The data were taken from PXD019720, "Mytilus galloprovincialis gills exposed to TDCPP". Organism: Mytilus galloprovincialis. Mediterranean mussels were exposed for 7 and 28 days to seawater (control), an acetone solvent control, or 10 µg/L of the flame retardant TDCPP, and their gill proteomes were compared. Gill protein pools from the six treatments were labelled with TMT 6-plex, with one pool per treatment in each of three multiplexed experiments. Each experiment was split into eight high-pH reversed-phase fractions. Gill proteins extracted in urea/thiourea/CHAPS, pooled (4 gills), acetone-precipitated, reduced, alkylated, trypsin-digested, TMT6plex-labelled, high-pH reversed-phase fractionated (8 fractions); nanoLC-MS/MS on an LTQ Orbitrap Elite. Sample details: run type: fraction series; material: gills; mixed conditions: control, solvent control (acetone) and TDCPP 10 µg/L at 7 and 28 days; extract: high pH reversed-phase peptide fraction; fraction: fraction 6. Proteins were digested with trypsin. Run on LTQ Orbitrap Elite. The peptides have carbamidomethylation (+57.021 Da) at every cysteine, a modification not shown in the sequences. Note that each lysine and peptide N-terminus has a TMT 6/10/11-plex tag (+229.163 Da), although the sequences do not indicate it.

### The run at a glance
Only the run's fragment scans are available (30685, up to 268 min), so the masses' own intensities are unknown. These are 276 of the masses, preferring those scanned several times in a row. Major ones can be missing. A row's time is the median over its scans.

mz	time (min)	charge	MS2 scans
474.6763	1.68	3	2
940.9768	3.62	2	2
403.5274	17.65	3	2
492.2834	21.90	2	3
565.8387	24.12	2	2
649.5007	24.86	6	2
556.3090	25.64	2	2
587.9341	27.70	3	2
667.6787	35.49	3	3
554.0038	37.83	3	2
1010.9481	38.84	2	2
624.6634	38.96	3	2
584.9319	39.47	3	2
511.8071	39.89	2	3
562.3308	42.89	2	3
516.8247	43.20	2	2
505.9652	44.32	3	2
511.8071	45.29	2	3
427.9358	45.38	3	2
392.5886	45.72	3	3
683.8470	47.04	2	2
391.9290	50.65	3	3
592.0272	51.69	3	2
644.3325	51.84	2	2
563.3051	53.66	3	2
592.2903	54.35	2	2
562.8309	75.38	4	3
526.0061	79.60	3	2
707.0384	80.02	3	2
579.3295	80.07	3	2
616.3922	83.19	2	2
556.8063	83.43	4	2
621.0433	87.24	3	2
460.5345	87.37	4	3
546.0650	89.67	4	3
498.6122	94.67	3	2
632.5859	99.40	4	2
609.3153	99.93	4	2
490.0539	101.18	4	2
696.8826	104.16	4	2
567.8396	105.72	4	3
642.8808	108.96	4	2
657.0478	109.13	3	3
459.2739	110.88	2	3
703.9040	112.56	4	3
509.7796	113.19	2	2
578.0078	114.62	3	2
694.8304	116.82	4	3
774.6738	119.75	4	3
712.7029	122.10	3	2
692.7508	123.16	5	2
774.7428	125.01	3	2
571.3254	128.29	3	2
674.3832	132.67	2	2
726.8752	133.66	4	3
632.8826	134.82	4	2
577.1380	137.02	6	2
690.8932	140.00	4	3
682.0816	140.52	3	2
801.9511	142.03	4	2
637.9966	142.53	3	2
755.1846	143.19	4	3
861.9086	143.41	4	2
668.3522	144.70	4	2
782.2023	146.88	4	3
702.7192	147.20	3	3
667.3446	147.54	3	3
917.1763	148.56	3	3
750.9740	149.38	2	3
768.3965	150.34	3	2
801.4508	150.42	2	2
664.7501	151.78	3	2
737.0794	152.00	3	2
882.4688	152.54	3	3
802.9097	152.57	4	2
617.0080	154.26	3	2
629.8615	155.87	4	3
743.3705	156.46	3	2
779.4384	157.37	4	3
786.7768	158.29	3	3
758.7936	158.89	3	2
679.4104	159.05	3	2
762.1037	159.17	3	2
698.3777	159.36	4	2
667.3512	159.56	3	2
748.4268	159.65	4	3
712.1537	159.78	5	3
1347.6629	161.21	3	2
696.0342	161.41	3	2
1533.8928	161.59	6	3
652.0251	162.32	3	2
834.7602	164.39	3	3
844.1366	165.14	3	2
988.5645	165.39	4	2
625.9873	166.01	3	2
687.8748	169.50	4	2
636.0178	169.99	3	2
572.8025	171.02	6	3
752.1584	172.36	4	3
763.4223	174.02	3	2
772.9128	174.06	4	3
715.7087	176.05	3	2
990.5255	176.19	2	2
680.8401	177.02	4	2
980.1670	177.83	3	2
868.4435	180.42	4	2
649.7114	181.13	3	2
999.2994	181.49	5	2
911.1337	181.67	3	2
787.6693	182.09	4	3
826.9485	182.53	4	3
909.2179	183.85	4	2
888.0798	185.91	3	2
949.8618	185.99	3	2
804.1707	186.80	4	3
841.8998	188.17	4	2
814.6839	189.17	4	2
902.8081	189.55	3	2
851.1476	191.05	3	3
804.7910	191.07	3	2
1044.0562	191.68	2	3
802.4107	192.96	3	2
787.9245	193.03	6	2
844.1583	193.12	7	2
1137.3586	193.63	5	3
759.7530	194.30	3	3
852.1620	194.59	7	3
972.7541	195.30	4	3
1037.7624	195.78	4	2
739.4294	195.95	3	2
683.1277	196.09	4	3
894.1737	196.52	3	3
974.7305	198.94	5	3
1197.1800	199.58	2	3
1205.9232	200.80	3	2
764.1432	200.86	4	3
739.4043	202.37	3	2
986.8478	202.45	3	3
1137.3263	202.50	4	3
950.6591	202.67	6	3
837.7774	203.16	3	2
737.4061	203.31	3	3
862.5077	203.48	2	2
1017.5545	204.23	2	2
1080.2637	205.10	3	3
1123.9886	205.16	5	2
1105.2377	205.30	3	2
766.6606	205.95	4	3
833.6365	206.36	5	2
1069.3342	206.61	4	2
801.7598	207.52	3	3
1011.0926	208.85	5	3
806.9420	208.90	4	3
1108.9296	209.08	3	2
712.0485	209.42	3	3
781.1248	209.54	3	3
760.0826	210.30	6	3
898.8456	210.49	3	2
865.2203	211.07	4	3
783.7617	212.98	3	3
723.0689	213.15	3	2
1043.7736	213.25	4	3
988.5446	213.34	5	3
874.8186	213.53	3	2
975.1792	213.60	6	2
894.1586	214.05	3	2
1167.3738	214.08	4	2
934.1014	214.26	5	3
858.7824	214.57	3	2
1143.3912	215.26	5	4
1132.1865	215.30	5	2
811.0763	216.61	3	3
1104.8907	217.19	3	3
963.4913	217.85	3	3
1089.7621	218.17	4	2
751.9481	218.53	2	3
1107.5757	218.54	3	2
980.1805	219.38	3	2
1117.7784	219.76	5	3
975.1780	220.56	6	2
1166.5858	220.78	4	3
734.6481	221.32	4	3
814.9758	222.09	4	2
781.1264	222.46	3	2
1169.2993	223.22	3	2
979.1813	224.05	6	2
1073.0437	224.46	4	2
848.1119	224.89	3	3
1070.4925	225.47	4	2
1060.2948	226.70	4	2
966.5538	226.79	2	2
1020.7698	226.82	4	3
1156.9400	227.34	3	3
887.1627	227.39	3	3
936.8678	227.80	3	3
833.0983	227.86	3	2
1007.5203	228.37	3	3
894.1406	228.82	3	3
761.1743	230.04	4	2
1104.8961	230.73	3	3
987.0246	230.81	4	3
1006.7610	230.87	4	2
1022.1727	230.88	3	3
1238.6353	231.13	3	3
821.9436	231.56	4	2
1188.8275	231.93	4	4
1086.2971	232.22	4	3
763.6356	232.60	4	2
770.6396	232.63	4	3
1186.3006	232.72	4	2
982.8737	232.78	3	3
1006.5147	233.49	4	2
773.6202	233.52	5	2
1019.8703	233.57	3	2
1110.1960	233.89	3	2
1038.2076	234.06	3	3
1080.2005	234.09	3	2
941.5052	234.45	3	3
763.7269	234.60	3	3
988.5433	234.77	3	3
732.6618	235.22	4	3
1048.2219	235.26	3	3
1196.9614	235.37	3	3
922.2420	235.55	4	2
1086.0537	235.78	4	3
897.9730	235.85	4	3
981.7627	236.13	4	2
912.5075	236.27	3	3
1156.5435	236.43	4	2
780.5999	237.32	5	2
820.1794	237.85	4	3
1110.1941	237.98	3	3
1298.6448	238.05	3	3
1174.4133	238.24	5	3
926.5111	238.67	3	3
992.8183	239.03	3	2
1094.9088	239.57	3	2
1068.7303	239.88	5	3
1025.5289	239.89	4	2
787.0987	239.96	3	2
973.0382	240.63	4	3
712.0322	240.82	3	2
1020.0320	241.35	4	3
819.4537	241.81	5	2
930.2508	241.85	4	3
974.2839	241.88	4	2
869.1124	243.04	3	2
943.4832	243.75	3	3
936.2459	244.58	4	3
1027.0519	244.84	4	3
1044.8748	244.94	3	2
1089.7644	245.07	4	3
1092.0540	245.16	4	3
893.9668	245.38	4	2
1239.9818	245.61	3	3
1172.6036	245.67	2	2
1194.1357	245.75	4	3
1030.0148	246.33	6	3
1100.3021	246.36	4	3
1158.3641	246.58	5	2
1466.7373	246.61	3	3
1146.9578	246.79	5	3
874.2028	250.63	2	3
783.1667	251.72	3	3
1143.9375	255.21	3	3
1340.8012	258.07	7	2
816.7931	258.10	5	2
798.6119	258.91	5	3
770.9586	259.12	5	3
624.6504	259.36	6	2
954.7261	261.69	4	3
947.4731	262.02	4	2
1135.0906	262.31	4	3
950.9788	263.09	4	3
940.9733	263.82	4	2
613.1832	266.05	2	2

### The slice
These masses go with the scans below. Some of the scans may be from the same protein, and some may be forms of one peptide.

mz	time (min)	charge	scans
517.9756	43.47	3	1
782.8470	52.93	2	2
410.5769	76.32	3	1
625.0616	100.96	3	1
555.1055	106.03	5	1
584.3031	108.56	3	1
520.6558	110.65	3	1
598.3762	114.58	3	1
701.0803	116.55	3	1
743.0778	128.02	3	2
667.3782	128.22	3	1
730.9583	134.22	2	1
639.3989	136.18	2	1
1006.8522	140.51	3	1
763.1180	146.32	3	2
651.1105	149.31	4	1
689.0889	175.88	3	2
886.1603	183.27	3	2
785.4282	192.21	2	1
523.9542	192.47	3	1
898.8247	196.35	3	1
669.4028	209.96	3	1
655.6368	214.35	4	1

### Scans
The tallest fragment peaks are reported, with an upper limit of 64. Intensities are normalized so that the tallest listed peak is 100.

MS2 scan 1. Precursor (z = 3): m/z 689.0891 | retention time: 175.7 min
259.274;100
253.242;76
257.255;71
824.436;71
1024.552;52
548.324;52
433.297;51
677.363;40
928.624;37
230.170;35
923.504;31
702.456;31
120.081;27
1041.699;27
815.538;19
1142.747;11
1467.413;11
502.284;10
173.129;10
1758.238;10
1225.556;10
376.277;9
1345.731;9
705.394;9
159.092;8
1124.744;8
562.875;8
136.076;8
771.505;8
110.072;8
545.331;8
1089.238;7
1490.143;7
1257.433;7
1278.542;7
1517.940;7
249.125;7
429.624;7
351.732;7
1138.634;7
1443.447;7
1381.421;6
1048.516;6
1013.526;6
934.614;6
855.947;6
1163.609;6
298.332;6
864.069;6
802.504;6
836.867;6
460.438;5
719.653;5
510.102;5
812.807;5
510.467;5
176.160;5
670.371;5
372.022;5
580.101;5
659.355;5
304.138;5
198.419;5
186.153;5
Annotation:
376.277: y1+ +K
433.297: y2+ +G
548.324: y3+ +N(deam)
677.363: y4+ +E
824.436: y5+ +F
923.504: y6+ +V
1024.552: y7+ +T
702.456: b2+ +KD
351.732: b2++
815.538: b3+ +L
928.624: b4+ +L
1041.699: b5+ +I
1142.747: b6+ +T
1517.940: b9+ +VFE
659.355: y4-H2O+
1124.744: b6-H2O+
562.875: b6-H2O++
120.081: imm F
230.170: cleaved tag
Best candidate: KDLLITVFEN(deam)GK
Match probability: 99%
Other contenders: -
From: Elongation factor 1 alpha-like protein (MGAL_10B005980, A0A8B6H473)

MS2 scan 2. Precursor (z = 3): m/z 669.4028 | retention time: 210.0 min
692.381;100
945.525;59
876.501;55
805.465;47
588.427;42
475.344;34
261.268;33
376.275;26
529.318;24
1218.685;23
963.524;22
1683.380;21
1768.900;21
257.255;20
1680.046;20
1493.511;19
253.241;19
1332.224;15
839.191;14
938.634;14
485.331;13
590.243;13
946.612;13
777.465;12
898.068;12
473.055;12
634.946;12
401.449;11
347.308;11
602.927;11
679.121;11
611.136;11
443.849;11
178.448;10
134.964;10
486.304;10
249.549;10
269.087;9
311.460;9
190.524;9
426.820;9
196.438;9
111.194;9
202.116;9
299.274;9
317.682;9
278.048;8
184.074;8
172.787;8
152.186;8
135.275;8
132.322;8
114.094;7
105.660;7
Annotation:
376.275: y1+ +K
475.344: y2+ +V
588.427: y3+ +L
529.318: b3+ +GLE
692.381: b4+ +Y
805.465: b5+ +L
876.501: b6+ +A
963.524: b7+ +S
945.525: b7-H2O+
777.465: a5+
Best candidate: GLEYLASVDQLLVK
Match probability: 99%
Other contenders: -
From: Phospholipid scramblase (MGAL_10B076445, A0A8B6E707)

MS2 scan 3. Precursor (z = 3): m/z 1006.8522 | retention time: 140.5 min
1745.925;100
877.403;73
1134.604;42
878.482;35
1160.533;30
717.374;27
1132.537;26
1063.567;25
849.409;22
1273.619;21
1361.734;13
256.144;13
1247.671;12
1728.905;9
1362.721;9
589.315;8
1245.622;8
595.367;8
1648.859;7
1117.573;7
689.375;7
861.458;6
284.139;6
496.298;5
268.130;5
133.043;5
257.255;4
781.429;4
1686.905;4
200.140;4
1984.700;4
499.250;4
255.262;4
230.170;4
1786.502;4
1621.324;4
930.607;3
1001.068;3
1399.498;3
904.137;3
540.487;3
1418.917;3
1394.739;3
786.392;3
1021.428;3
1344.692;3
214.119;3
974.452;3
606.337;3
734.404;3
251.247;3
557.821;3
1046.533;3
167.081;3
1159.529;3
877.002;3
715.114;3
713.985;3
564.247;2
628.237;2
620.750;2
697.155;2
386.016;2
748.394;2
Annotation:
496.298: y4+
595.367: y5+ +V
781.429: y7+ +GE
878.482: y8+ +P
1063.567: y10+ +GQ
1134.604: y11+ +A
1247.671: y12+ +I
1361.734: y13+ +N
1648.859: y16+ +STV
1745.925: y17+ +P
589.315: b4+
717.374: b5+ +Q
877.403: b6+ +C
974.452: b7+ +P
1160.533: b8+ +W
1273.619: b9+ +I
861.458: y8-NH3+
1046.533: y10-NH3+
1117.573: y11-NH3+
1344.692: y13-NH3+
1728.905: y17-NH3+
689.375: a5+
849.409: a6+
1132.537: a8+
1245.622: a9+
214.119: int. VN
256.144: int. PW-CO
284.139: int. PW
499.250: int. PSTVN
133.043: imm C(cam)
230.170: cleaved tag
Best candidate: SGTNQCPWIPSTVNIAGQPGEVHALR
Match probability: 99%
Other contenders: -
From: NAD(P)H oxidase (H2O2-forming) (MGAL_10B003361, A0A8B6EV54)

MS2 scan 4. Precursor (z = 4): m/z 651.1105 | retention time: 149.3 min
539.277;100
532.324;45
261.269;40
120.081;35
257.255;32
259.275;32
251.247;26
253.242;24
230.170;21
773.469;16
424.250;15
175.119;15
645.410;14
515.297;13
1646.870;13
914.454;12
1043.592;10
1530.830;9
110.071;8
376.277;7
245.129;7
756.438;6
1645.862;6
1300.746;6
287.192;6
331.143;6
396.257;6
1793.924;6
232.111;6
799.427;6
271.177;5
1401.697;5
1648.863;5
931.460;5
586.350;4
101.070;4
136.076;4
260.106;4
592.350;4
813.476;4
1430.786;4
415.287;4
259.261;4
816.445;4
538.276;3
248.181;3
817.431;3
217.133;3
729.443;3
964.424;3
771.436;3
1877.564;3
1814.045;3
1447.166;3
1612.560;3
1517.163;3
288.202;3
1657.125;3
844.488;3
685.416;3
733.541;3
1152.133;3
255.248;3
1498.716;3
Annotation:
175.119: y1+ +R
288.202: y2+ +I
532.324: y4+ +PF
645.410: y5+ +L
773.469: y6+ +Q
1043.592: y9+ +GNV
729.443: y11++ +GK
844.488: y13++ +TE
287.192: b1+ +G
424.250: b2+ +H
539.277: b3+ +D
799.427: b5+ +LF
914.454: b6+ +D
271.177: y2-NH3+
515.297: y4-NH3+
756.438: y6-NH3+
396.257: a2+
771.436: a5+
217.133: int. PF-CO
245.129: int. PF
415.287: int. GK
586.350: int. GKGN
101.070: imm Q
110.071: imm H
120.081: imm F
230.170: cleaved tag
Best candidate: GHDLFDTEGKGNVQLPFIR
Match probability: 99%
Other contenders: -
From: NAD(P)H oxidase (H2O2-forming) (MGAL_10B003361, A0A8B6EV54)

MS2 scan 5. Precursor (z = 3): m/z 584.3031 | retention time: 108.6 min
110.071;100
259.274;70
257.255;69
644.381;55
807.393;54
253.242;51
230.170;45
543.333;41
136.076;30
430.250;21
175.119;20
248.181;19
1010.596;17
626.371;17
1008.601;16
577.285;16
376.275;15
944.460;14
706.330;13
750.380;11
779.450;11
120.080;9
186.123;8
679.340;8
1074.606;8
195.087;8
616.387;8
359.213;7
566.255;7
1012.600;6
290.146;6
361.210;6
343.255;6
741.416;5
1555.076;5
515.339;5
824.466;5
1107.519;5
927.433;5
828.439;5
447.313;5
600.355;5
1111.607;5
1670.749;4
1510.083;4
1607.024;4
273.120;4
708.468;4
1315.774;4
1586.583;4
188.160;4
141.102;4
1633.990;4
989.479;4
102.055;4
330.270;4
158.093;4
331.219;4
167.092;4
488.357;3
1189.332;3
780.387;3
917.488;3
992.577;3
Annotation:
175.119: y1+ +R
290.146: y2+ +D
566.255: y4+ +FE
679.340: y5+ +L
750.380: y6+ +A
807.393: y7+ +G
944.460: y8+ +H
1107.519: y9+ +Y
359.213: b1+ +E
430.250: b2+ +A
543.333: b3+ +L
644.381: b4+ +T
158.093: y1-NH3+
273.120: y2-NH3+
927.433: y8-NH3+
626.371: b4-H2O+
331.219: a1+
515.339: a3+
616.387: a4+
167.092: int. HG-CO
195.087: int. HG
102.055: imm E
110.071: imm H
120.080: imm F
136.076: imm Y
230.170: cleaved tag
Best candidate: EALTYHGALFEDR
Match probability: 99%
Other contenders: -
From: Eukaryotic translation initiation factor 4H (MGAL_10B006595, A0A8B6C3A0)

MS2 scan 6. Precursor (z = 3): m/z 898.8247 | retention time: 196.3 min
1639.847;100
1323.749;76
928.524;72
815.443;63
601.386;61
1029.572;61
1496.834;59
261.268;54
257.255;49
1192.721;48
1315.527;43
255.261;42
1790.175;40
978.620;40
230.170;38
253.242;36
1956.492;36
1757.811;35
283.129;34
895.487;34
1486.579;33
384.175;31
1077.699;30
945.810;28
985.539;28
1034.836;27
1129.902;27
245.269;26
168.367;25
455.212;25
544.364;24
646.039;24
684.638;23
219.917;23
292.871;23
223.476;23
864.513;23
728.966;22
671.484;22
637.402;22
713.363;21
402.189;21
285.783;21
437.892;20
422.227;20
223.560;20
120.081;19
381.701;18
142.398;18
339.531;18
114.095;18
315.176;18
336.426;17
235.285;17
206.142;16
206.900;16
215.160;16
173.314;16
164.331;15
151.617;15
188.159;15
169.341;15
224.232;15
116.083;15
Annotation:
544.364: y3+ +PAK
601.386: y4+ +G
895.487: y6+ +MY
815.443: b5+
928.524: b6+ +I
1029.572: b7+ +T
120.081: imm F
230.170: cleaved tag
Best candidate: QQISEITPFIDGQLMYGPAK
Match probability: 90%
Other contenders: -
From: NAD(P)H oxidase (H2O2-forming) (MGAL_10B003361, A0A8B6EV54)

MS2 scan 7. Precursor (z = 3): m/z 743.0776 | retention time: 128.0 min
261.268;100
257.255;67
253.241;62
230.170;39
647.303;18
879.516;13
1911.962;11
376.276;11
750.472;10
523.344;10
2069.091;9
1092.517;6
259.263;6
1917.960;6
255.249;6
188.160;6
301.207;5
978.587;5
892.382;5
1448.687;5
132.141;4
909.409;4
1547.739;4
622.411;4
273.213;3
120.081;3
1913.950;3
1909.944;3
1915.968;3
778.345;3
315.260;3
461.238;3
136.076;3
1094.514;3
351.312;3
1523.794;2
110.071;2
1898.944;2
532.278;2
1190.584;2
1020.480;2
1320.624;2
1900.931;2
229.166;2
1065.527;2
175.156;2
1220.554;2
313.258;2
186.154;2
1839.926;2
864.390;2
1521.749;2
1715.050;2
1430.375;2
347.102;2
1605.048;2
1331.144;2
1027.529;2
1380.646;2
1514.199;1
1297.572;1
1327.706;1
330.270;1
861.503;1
Annotation:
376.276: y1+ +K
523.344: y2+ +F
622.411: y3+ +V
750.472: y5+ +GA
879.516: y6+ +E
978.587: y7+ +V
301.207: b1+ +A
461.238: b2+ +C
532.278: b3+ +A
647.303: b4+ +D
778.345: b5+ +M
892.382: b6+ +N
861.503: y6-H2O+
273.213: a1+
864.390: a6+
120.081: imm F
230.170: cleaved tag
Best candidate: ACADMNKVEGAVFK
Match probability: 99%
Other contenders: -
From: NAD(P)H oxidase (H2O2-forming) (MGAL_10B003361, A0A8B6EV54)

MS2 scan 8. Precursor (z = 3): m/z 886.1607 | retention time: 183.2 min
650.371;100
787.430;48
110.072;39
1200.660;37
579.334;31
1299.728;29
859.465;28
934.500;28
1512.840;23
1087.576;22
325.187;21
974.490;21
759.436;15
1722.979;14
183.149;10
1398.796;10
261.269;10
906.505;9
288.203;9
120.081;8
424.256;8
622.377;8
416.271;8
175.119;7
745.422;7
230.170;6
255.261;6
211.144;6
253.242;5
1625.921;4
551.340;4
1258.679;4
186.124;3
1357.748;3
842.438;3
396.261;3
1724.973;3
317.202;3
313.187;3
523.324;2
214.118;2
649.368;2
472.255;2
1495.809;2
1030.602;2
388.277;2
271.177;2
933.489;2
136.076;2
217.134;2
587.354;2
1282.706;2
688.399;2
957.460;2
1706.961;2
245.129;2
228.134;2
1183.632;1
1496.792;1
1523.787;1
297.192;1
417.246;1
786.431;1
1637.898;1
Annotation:
175.119: y1+ +R
288.203: y2+ +I
417.246: y3+ +E
587.354: y5+ +AV
688.399: y6+ +T
745.422: y7+ +G
859.465: y8+ +N
974.490: y9+ +D
1087.576: y10+ +L
1200.660: y11+ +L
1299.728: y12+ +V
1398.796: y13+ +V
1512.840: y14+ +N
1625.921: y15+ +I
1722.979: y16+ +P
317.202: b1+ +S
416.271: b2+ +V
579.334: b3+ +Y
650.371: b4+ +A
787.430: b5+ +H
934.500: b6+ +F
1258.679: b9+ +PIN
1357.748: b10+ +V
271.177: y2-NH3+
842.438: y8-NH3+
957.460: y9-NH3+
1183.632: y11-NH3+
1282.706: y12-NH3+
1495.809: y14-NH3+
388.277: a2+
551.340: a3+
622.377: a4+
759.436: a5+
906.505: a6+
183.149: int. PI-CO
186.124: int. NV-CO
211.144: int. PI
214.118: int. NV
217.134: int. FP-CO
228.134: int. IN
245.129: int. FP
313.187: int. NVV
325.187: int. PIN
424.256: int. PINV
472.255: int. FPIN
523.324: int. PINVV
110.072: imm H
120.081: imm F
136.076: imm Y
230.170: cleaved tag
Best candidate: SVYAHFPINVVLLDNGTAVEIR
Match probability: 99%
Other contenders: -
From: Large ribosomal subunit protein uL6 (MGAL_10B005528, A0A8B6D5A0)

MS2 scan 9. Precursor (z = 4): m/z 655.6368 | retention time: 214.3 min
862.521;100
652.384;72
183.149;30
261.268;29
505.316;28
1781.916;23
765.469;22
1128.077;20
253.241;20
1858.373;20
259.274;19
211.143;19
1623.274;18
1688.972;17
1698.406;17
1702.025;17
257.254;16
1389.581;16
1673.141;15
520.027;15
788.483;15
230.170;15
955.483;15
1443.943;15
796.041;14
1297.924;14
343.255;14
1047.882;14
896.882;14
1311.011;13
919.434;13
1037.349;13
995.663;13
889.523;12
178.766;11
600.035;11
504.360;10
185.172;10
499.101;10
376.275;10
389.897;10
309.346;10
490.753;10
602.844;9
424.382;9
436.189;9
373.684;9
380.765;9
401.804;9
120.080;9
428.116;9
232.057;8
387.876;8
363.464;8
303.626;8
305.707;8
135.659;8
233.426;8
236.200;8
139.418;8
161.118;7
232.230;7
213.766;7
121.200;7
Annotation:
376.275: y1+ +K
505.316: y2+ +E
652.384: y3+ +F
765.469: y4+ +L
862.521: y5+ +P
343.255: b1+ +I
120.080: imm F
230.170: cleaved tag
Best candidate: IPKDVFEDELIPLFEK
Match probability: 90%
Other contenders: -
From: Heterogeneous nuclear ribonucleoprotein R (MGAL_10B033442, A0A8B6EPK5)

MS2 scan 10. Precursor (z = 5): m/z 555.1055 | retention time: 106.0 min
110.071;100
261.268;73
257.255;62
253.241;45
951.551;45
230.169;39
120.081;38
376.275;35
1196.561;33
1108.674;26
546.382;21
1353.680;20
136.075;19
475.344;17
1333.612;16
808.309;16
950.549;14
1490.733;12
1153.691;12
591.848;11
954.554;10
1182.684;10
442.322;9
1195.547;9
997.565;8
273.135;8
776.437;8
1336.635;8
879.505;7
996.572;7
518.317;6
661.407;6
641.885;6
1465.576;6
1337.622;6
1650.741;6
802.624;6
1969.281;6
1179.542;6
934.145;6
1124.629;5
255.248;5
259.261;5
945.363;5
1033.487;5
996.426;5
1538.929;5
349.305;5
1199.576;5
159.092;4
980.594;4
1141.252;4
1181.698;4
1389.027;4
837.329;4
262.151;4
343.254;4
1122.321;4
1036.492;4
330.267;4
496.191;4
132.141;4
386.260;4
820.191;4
Annotation:
376.275: y1+ +K
475.344: y2+ +V
546.382: y3+ +A
661.407: y4+ +D
776.437: y5+ +D
1353.680: y9+
1490.733: y10+ +H
1036.492: y15++
343.254: b1+ +I
518.317: b5++
1182.684: b6+ +F
591.848: b6++
110.071: imm H
120.081: imm F
136.075: imm Y
230.169: cleaved tag
Best candidate: IKDYGFVHYEERDDAVK
Match probability: 99%
Other contenders: -
From: Heterogeneous nuclear ribonucleoprotein R (MGAL_10B033442, A0A8B6EPK5)

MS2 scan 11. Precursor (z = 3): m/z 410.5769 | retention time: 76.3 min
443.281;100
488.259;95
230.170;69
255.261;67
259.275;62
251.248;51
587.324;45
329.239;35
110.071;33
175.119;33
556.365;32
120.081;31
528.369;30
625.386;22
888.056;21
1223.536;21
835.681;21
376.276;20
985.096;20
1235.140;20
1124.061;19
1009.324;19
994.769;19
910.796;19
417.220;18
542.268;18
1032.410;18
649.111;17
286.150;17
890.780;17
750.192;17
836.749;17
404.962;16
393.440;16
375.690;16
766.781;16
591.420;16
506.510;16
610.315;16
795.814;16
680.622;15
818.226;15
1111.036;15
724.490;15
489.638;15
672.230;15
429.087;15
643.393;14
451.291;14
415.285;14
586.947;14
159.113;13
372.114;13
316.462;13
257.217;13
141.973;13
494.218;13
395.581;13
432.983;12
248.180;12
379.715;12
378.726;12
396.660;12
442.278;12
Annotation:
175.119: y1+ +R
417.220: y3+ +NQ
488.259: y4+ +A
587.324: y5+ +V
329.239: b1+ +V
443.281: b2+ +N
556.365: b3+ +I
643.393: b4+ +S
286.150: y2-NH3+
625.386: b4-H2O+
415.285: a2+
528.369: a3+
230.170: cleaved tag
Best candidate: VNISVANQR
Match probability: 99%
Other contenders: -
From: Heterogeneous nuclear ribonucleoprotein R (MGAL_10B033442, A0A8B6EPK5)

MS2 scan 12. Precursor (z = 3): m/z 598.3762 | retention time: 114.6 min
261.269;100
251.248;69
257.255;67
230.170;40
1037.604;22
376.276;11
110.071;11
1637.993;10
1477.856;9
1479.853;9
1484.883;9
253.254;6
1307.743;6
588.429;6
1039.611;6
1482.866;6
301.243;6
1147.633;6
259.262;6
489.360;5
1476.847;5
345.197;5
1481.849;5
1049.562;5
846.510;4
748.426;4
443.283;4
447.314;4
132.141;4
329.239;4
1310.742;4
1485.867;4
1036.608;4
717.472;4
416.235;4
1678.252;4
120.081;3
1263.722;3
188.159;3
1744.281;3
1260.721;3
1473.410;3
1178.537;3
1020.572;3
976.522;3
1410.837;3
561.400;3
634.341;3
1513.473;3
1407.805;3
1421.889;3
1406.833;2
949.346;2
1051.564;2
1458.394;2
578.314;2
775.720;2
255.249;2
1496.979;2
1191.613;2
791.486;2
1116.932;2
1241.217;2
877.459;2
Annotation:
376.276: y1+ +K
489.360: y2+ +I
588.429: y3+ +V
717.472: y4+ +E
846.510: y5+ +E
329.239: b1+ +V
443.283: b2+ +N
301.243: a1+
120.081: imm F
230.170: cleaved tag
Best candidate: VNFKEEVIK
Match probability: 90%
Other contenders: -
From: NAD(P)H oxidase (H2O2-forming) (MGAL_10B003361, A0A8B6EV54)

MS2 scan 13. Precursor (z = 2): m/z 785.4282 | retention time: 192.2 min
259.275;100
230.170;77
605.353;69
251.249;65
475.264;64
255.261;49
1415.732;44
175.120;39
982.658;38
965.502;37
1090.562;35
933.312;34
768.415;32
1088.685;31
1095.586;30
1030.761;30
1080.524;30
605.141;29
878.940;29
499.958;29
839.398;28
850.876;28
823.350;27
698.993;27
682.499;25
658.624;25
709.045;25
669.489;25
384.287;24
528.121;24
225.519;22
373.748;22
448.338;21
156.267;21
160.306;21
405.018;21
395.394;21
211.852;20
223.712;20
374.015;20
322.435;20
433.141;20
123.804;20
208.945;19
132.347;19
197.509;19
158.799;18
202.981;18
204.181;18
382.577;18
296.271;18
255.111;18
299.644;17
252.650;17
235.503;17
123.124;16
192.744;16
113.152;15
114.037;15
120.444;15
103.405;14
Annotation:
175.120: y1+ +R
475.264: y4+ +SVN
965.502: y8+
1080.524: y9+ +D
605.353: b3+ +LFD
768.415: b4+ +Y
1095.586: b7+ +LVD
230.170: cleaved tag
Best candidate: LFDYLVDSVNR
Match probability: 98%
Other contenders: -
From: Myosin I (MGAL_10B069192, A0A8B6C3L8)

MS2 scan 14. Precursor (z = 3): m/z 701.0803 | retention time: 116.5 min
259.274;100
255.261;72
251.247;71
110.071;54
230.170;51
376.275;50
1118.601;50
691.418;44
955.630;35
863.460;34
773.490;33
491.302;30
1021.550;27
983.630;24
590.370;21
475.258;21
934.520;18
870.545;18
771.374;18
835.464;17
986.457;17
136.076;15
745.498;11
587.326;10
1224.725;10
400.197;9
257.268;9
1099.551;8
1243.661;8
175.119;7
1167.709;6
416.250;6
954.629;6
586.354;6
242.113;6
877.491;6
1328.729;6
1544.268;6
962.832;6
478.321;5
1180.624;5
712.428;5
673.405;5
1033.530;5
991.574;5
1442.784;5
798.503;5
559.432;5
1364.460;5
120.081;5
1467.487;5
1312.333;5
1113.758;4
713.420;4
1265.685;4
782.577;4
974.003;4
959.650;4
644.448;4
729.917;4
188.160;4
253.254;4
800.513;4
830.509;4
Annotation:
376.275: y1+ +K
491.302: y2+ +D
590.370: y3+ +V
691.418: y4+ +T
877.491: y5+ +W
934.520: y6+ +G
1021.550: y7+ +S
1118.601: y8+ +P
1328.729: y10+ +PL
644.448: b2+ +KG
773.490: b3+ +E
870.545: b4+ +P
983.630: b5+ +L
1167.709: b7+ +PS
1224.725: b8+ +G
673.405: y4-H2O+
559.432: a1+
745.498: a3+
955.630: a5+
242.113: int. PSG
230.170: cleaved tag
Best candidate: KGEPLPSGWTVDK
Match probability: 99%
Other contenders: -
From: Malate dehydrogenase (MGAL_10B027421, A0A8B6GUL8)

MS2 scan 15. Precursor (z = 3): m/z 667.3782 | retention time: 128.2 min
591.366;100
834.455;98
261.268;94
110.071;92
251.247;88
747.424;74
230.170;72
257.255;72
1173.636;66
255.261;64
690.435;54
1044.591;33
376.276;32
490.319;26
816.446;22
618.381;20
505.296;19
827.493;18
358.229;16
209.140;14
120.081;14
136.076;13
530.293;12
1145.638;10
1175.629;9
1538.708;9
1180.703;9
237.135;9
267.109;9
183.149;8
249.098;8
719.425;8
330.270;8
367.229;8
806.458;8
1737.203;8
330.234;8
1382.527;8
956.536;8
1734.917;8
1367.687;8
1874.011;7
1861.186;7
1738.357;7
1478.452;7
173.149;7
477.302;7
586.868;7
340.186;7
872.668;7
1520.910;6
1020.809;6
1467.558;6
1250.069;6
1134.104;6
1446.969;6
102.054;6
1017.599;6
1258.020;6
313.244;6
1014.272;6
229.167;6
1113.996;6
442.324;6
Annotation:
376.276: y1+ +K
490.319: y2+ +N
591.366: y3+ +T
690.435: y4+ +V
827.493: y5+ +H
956.536: y6+ +E
358.229: b1+ +Q
505.296: b2+ +F
618.381: b3+ +L
747.424: b4+ +E
834.455: b5+ +S
1044.591: b7+ +PL
1173.636: b8+ +E
816.446: b5-H2O+
330.234: a1+
477.302: a2+
719.425: a4+
806.458: a5+
1145.638: a8+
209.140: int. HV-CO
237.135: int. HV
249.098: int. EH-H2O
267.109: int. EH
340.186: int. PLE
102.054: imm E
110.071: imm H
120.081: imm F
230.170: cleaved tag
Best candidate: QFLESPLEHVTNK
Match probability: 99%
Other contenders: -
From: Heterogeneous nuclear ribonucleoprotein R (MGAL_10B033442, A0A8B6EPK5)

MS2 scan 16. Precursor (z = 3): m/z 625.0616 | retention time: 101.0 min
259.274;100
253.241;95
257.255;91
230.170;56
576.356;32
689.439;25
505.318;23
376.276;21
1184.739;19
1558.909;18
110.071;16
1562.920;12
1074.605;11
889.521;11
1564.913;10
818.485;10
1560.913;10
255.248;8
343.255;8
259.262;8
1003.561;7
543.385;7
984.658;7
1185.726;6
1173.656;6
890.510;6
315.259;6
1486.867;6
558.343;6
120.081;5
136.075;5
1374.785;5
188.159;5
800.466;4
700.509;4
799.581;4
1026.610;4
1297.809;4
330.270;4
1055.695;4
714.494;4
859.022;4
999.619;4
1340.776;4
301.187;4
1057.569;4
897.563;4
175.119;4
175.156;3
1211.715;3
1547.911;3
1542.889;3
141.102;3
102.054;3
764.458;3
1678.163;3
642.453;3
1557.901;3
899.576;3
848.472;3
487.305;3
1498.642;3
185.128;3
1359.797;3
Annotation:
376.276: y1+ +K
505.318: y2+ +E
576.356: y3+ +A
689.439: y4+ +L
818.485: y5+ +E
889.521: y6+ +A
1003.561: y7+ +N
1074.605: y8+ +A
1173.656: y9+ +V
343.255: b1+ +L
700.509: b2+ +K
799.581: b3+ +V
984.658: b5+ +AN
1055.695: b6+ +A
1184.739: b7+ +E
1297.809: b8+ +L
487.305: y2-H2O+
558.343: y3-H2O+
800.466: y5-H2O+
1057.569: y8-NH3+
315.259: a1+
102.054: imm E
230.170: cleaved tag
Best candidate: LKVANAELAEK
Match probability: 99%
Other contenders: -
From: Paramyosin (O96064)

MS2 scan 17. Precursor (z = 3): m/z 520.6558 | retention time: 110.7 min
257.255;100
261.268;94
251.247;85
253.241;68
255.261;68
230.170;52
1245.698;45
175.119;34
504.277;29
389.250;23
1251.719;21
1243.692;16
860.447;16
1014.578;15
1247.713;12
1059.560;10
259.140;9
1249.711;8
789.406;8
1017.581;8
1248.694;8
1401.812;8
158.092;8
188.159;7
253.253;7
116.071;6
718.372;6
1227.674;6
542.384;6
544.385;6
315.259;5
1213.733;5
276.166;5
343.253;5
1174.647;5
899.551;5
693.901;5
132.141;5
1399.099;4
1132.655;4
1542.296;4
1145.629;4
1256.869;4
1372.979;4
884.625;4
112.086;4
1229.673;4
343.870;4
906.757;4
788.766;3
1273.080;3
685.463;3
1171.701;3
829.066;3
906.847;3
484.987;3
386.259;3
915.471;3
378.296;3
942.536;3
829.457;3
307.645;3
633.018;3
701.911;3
Annotation:
175.119: y1+ +R
276.166: y2+ +T
389.250: y3+ +L
504.277: y4+ +D
718.372: y6+ +VD
789.406: y7+ +A
860.447: y8+ +A
343.253: b1+ +L
1171.701: b7+
158.092: y1-NH3+
259.140: y2-NH3+
315.259: a1+
112.086: imm R-NH3
230.170: cleaved tag
Best candidate: LKAAVDDLTR
Match probability: 99%
Other contenders: -
From: Paramyosin (O96064)

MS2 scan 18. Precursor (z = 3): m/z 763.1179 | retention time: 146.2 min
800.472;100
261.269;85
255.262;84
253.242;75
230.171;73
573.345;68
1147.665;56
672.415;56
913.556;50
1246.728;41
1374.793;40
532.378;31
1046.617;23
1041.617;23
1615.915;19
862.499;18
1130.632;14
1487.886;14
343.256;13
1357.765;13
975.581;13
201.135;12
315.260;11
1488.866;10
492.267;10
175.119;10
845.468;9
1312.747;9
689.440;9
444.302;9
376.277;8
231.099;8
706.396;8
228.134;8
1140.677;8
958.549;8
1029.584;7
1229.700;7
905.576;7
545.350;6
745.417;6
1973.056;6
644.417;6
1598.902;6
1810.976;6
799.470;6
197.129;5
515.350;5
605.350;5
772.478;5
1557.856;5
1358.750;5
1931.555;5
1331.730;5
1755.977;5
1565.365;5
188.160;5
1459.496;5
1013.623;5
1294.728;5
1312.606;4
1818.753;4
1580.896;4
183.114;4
Annotation:
175.119: y1+ +R
532.378: y2+ +K
862.499: y5+ +TND
975.581: y6+ +L
1046.617: y7+ +A
1147.665: y8+ +T
1246.728: y9+ +V
1374.793: y10+ +Q
1487.886: y11+ +L
343.256: b1+ +L
444.302: b2+ +T
573.345: b3+ +E
672.415: b4+ +V
800.472: b5+ +Q
913.556: b6+ +L
1041.617: b7+ +Q
1140.677: b8+ +V
1755.977: b14+
515.350: y2-NH3+
845.468: y5-NH3+
958.549: y6-NH3+
1029.584: y7-NH3+
1130.632: y8-NH3+
1229.700: y9-NH3+
1357.765: y10-NH3+
1598.902: y12-NH3+
799.470: y12-H2O++
315.260: a1+
545.350: a3+
644.417: a4+
772.478: a5+
1013.623: a7+
228.134: int. VQ
231.099: int. TE
230.171: cleaved tag
Best candidate: LTEVQLQVTALTNDKR
Match probability: 99%
Other contenders: -
From: Paramyosin (O96064)

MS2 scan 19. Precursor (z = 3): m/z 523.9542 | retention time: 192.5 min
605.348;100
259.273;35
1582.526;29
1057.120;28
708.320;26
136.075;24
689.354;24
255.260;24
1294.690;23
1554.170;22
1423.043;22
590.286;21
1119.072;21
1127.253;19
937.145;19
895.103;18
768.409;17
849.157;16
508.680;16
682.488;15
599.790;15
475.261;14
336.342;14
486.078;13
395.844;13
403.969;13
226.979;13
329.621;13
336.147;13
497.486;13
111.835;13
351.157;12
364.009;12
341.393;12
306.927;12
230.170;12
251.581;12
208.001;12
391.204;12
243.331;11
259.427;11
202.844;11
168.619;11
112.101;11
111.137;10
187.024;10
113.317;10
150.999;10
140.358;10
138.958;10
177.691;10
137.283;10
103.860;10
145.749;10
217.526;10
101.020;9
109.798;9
The same neutral mass as scan 13, in a different charge state and at about the same time. Recurring here: scan 13's b3+, b4+ and y4+.
Annotation:
475.261: y4+
590.286: y5+ +D
689.354: y6+ +V
605.348: b3+ +LFD
768.409: b4+ +Y
136.075: imm Y
230.170: cleaved tag
Best candidate: LFDYLVDSVNR
Match probability: 99%
Other contenders: -
From: Myosin I (MGAL_10B069192, A0A8B6C3L8)

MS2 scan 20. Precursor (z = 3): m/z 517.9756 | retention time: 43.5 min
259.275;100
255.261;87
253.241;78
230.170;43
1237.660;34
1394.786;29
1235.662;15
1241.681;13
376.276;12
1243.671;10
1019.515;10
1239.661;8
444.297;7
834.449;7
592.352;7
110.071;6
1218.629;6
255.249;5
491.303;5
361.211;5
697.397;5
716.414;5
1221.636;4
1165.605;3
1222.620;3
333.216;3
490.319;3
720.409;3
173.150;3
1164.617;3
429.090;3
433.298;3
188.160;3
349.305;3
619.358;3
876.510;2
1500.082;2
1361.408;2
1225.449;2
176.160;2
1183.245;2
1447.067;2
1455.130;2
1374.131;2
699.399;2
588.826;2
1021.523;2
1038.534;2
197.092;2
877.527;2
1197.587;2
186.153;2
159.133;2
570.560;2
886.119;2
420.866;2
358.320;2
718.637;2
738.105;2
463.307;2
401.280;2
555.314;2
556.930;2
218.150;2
Annotation:
376.276: y1+ +K
491.303: y2+ +D
592.352: y3+ +T
720.409: y4+ +Q
834.449: y5+ +N
361.211: b1+ +M
588.826: b6++
333.216: a1+
230.170: cleaved tag
Best candidate: MKNQTDK
Match probability: 90%
Other contenders: -
From: Tropomodulin (MGAL_10B039014, A0A8B6EPT1)

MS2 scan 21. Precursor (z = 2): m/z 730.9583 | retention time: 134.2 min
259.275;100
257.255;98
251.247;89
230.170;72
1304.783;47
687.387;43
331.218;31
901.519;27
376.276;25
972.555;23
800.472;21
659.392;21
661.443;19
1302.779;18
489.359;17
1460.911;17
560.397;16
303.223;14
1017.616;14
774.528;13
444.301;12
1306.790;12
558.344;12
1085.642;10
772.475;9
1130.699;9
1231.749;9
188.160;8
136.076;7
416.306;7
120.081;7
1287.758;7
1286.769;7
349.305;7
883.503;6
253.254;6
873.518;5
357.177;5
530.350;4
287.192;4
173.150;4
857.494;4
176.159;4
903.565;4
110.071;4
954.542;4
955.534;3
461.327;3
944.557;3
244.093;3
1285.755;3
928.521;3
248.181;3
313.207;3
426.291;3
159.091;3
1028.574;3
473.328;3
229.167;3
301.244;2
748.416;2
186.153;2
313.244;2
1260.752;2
Annotation:
376.276: y1+ +K
489.359: y2+ +L
560.397: y3+ +A
661.443: y4+ +T
774.528: y5+ +L
903.565: y6+ +E
1017.616: y7+ +N
1130.699: y8+ +I
331.218: b1+ +T
444.301: b2+ +I
558.344: b3+ +N
687.387: b4+ +E
800.472: b5+ +L
901.519: b6+ +T
972.555: b7+ +A
1085.642: b8+ +L
426.291: b2-H2O+
883.503: b6-H2O+
954.542: b7-H2O+
955.534: b7-NH3+
303.223: a1+
416.306: a2+
530.350: a3+
659.392: a4+
772.475: a5+
873.518: a6+
944.557: a7+
1460.911: precursor+
357.177: int. INE
230.170: cleaved tag
Best candidate: TINELTALK
Match probability: 99%
Other contenders: -
From: Paramyosin (O96064)

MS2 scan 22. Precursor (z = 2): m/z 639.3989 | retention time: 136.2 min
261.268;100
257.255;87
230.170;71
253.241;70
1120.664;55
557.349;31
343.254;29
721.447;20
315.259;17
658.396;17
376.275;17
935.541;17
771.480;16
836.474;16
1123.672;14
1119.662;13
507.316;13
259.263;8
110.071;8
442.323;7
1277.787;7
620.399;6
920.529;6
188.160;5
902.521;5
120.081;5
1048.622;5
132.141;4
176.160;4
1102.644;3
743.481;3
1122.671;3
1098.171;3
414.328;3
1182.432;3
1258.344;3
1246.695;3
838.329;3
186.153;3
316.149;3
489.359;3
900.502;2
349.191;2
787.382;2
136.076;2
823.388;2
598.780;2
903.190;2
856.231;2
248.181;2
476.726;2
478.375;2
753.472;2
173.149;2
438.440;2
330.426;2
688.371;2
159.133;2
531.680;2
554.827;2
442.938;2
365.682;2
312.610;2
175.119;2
Annotation:
376.275: y1+ +K
507.316: y2+ +M
620.399: y3+ +L
721.447: y4+ +T
836.474: y5+ +D
935.541: y6+ +V
343.254: b1+ +L
442.323: b2+ +V
557.349: b3+ +D
658.396: b4+ +T
771.480: b5+ +L
902.521: b6+ +M
753.472: b5-H2O+
315.259: a1+
414.328: a2+
743.481: a5+
1277.787: precursor+
316.149: int. VDT
230.170: cleaved tag
Best candidate: LVDTLMK
Match probability: 99%
Other contenders: -
From: Myosin I (MGAL_10B069192, A0A8B6C3L8)

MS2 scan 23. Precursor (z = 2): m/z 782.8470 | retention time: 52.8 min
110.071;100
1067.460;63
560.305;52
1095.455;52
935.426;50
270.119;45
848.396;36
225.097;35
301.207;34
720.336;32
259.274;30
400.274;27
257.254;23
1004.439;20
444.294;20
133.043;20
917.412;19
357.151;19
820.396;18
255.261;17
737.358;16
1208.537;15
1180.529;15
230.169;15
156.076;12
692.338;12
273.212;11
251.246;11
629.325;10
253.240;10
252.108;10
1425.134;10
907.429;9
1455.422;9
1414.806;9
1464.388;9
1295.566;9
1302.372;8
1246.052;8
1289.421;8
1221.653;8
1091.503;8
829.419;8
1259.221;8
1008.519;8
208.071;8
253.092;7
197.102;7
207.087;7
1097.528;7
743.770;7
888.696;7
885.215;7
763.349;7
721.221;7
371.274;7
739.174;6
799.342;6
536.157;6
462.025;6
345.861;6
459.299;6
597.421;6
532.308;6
Annotation:
270.119: y2+ +HN
357.151: y3+ +S
301.207: b1+ +A
400.274: b2+ +V
560.305: b3+ +C
720.336: b4+ +C
848.396: b5+ +Q
935.426: b6+ +S
1095.455: b7+ +C
1208.537: b8+ +L
1295.566: b9+ +S
252.108: y2-H2O+
253.092: y2-NH3+
917.412: b6-H2O+
273.212: a1+
532.308: a3+
692.338: a4+
820.396: a5+
907.429: a6+
1067.460: a7+
197.102: int. SH-CO
207.087: int. SH-H2O
225.097: int. SH
536.157: int. CCQS
110.071: imm H
133.043: imm C(cam)
230.169: cleaved tag
Best candidate: AVCCQSCLSHN
Match probability: 99%
Other contenders: -
From: PLAC domain-containing protein (MGAL_10B015494, A0A8B6BF67)

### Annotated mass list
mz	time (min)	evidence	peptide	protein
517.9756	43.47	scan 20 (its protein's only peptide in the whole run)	MKNQTDK	Tropomodulin (A0A8B6EPT1) (rests on one peptide)
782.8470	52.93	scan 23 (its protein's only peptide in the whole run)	AVCCQSCLSHN	PLAC domain-containing protein (A0A8B6BF67) (rests on one peptide)
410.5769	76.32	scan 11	VNISVANQR	Heterogeneous nuclear ribonucleoprotein R (A0A8B6EPK5)
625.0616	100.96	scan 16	LKVANAELAEK	Paramyosin (O96064)
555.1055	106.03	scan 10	IKDYGFVHYEERDDAVK	Heterogeneous nuclear ribonucleoprotein R (A0A8B6EPK5)
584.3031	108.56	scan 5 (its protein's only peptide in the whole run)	EALTYHGALFEDR	Eukaryotic translation initiation factor 4H (A0A8B6C3A0) (rests on one peptide)
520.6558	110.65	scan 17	LKAAVDDLTR	Paramyosin (O96064)
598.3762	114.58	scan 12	VNFKEEVIK	NAD(P)H oxidase (H2O2-forming) (A0A8B6EV54)
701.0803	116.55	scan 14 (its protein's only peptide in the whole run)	KGEPLPSGWTVDK	Malate dehydrogenase (A0A8B6GUL8) (rests on one peptide)
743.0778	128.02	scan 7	ACADMNKVEGAVFK	NAD(P)H oxidase (H2O2-forming) (A0A8B6EV54)
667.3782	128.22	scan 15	QFLESPLEHVTNK	Heterogeneous nuclear ribonucleoprotein R (A0A8B6EPK5)
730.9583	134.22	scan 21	TINELTALK	Paramyosin (O96064)
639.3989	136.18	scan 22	LVDTLMK	Myosin I (A0A8B6C3L8)
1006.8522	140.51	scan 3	SGTNQCPWIPSTVNIAGQPGEVHALR	NAD(P)H oxidase (H2O2-forming) (A0A8B6EV54)
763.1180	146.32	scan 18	LTEVQLQVTALTNDKR	Paramyosin (O96064)
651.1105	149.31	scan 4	GHDLFDTEGKGNVQLPFIR	NAD(P)H oxidase (H2O2-forming) (A0A8B6EV54)
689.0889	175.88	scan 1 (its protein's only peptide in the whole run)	KDLLITVFEN(deam)GK	Elongation factor 1 alpha-like protein (A0A8B6H473) (rests on one peptide)
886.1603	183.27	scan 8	SVYAHFPINVVLLDNGTAVEIR	Large ribosomal subunit protein uL6 (A0A8B6D5A0)
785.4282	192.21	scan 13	LFDYLVDSVNR	Myosin I (A0A8B6C3L8)
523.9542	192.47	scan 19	LFDYLVDSVNR	Myosin I (A0A8B6C3L8)
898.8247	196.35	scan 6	QQISEITPFIDGQLMYGPAK	NAD(P)H oxidase (H2O2-forming) (A0A8B6EV54)
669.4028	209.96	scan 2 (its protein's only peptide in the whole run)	GLEYLASVDQLLVK	Phospholipid scramblase (A0A8B6E707) (rests on one peptide)
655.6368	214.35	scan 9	IPKDVFEDELIPLFEK	Heterogeneous nuclear ribonucleoprotein R (A0A8B6EPK5)

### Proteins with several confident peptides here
- Scans 3, 4, 6, 7 and 12: 5 peptides of NAD(P)H oxidase (H2O2-forming) (MGAL_10B003361, A0A8B6EV54). These scans cover residues 122-140, 156-175, 366-391, 806-814 and 1478-1491 of its 1497 residues.
- Scans 9, 10, 11 and 15: 4 peptides of Heterogeneous nuclear ribonucleoprotein R (MGAL_10B033442, A0A8B6EPK5). These scans cover residues 76-88, 164-179, 231-239 and 366-382 of its 605 residues.
- Scans 13, 19 and 22: 2 peptides of Myosin I (MGAL_10B069192, A0A8B6C3L8). These scans cover residues 374-384 and 583-589 of its 1119 residues.
- Scans 16, 17, 18 and 21: 4 peptides of Paramyosin (O96064). These scans cover residues 184-193, 409-419, 447-455 and 639-654 of its 864 residues.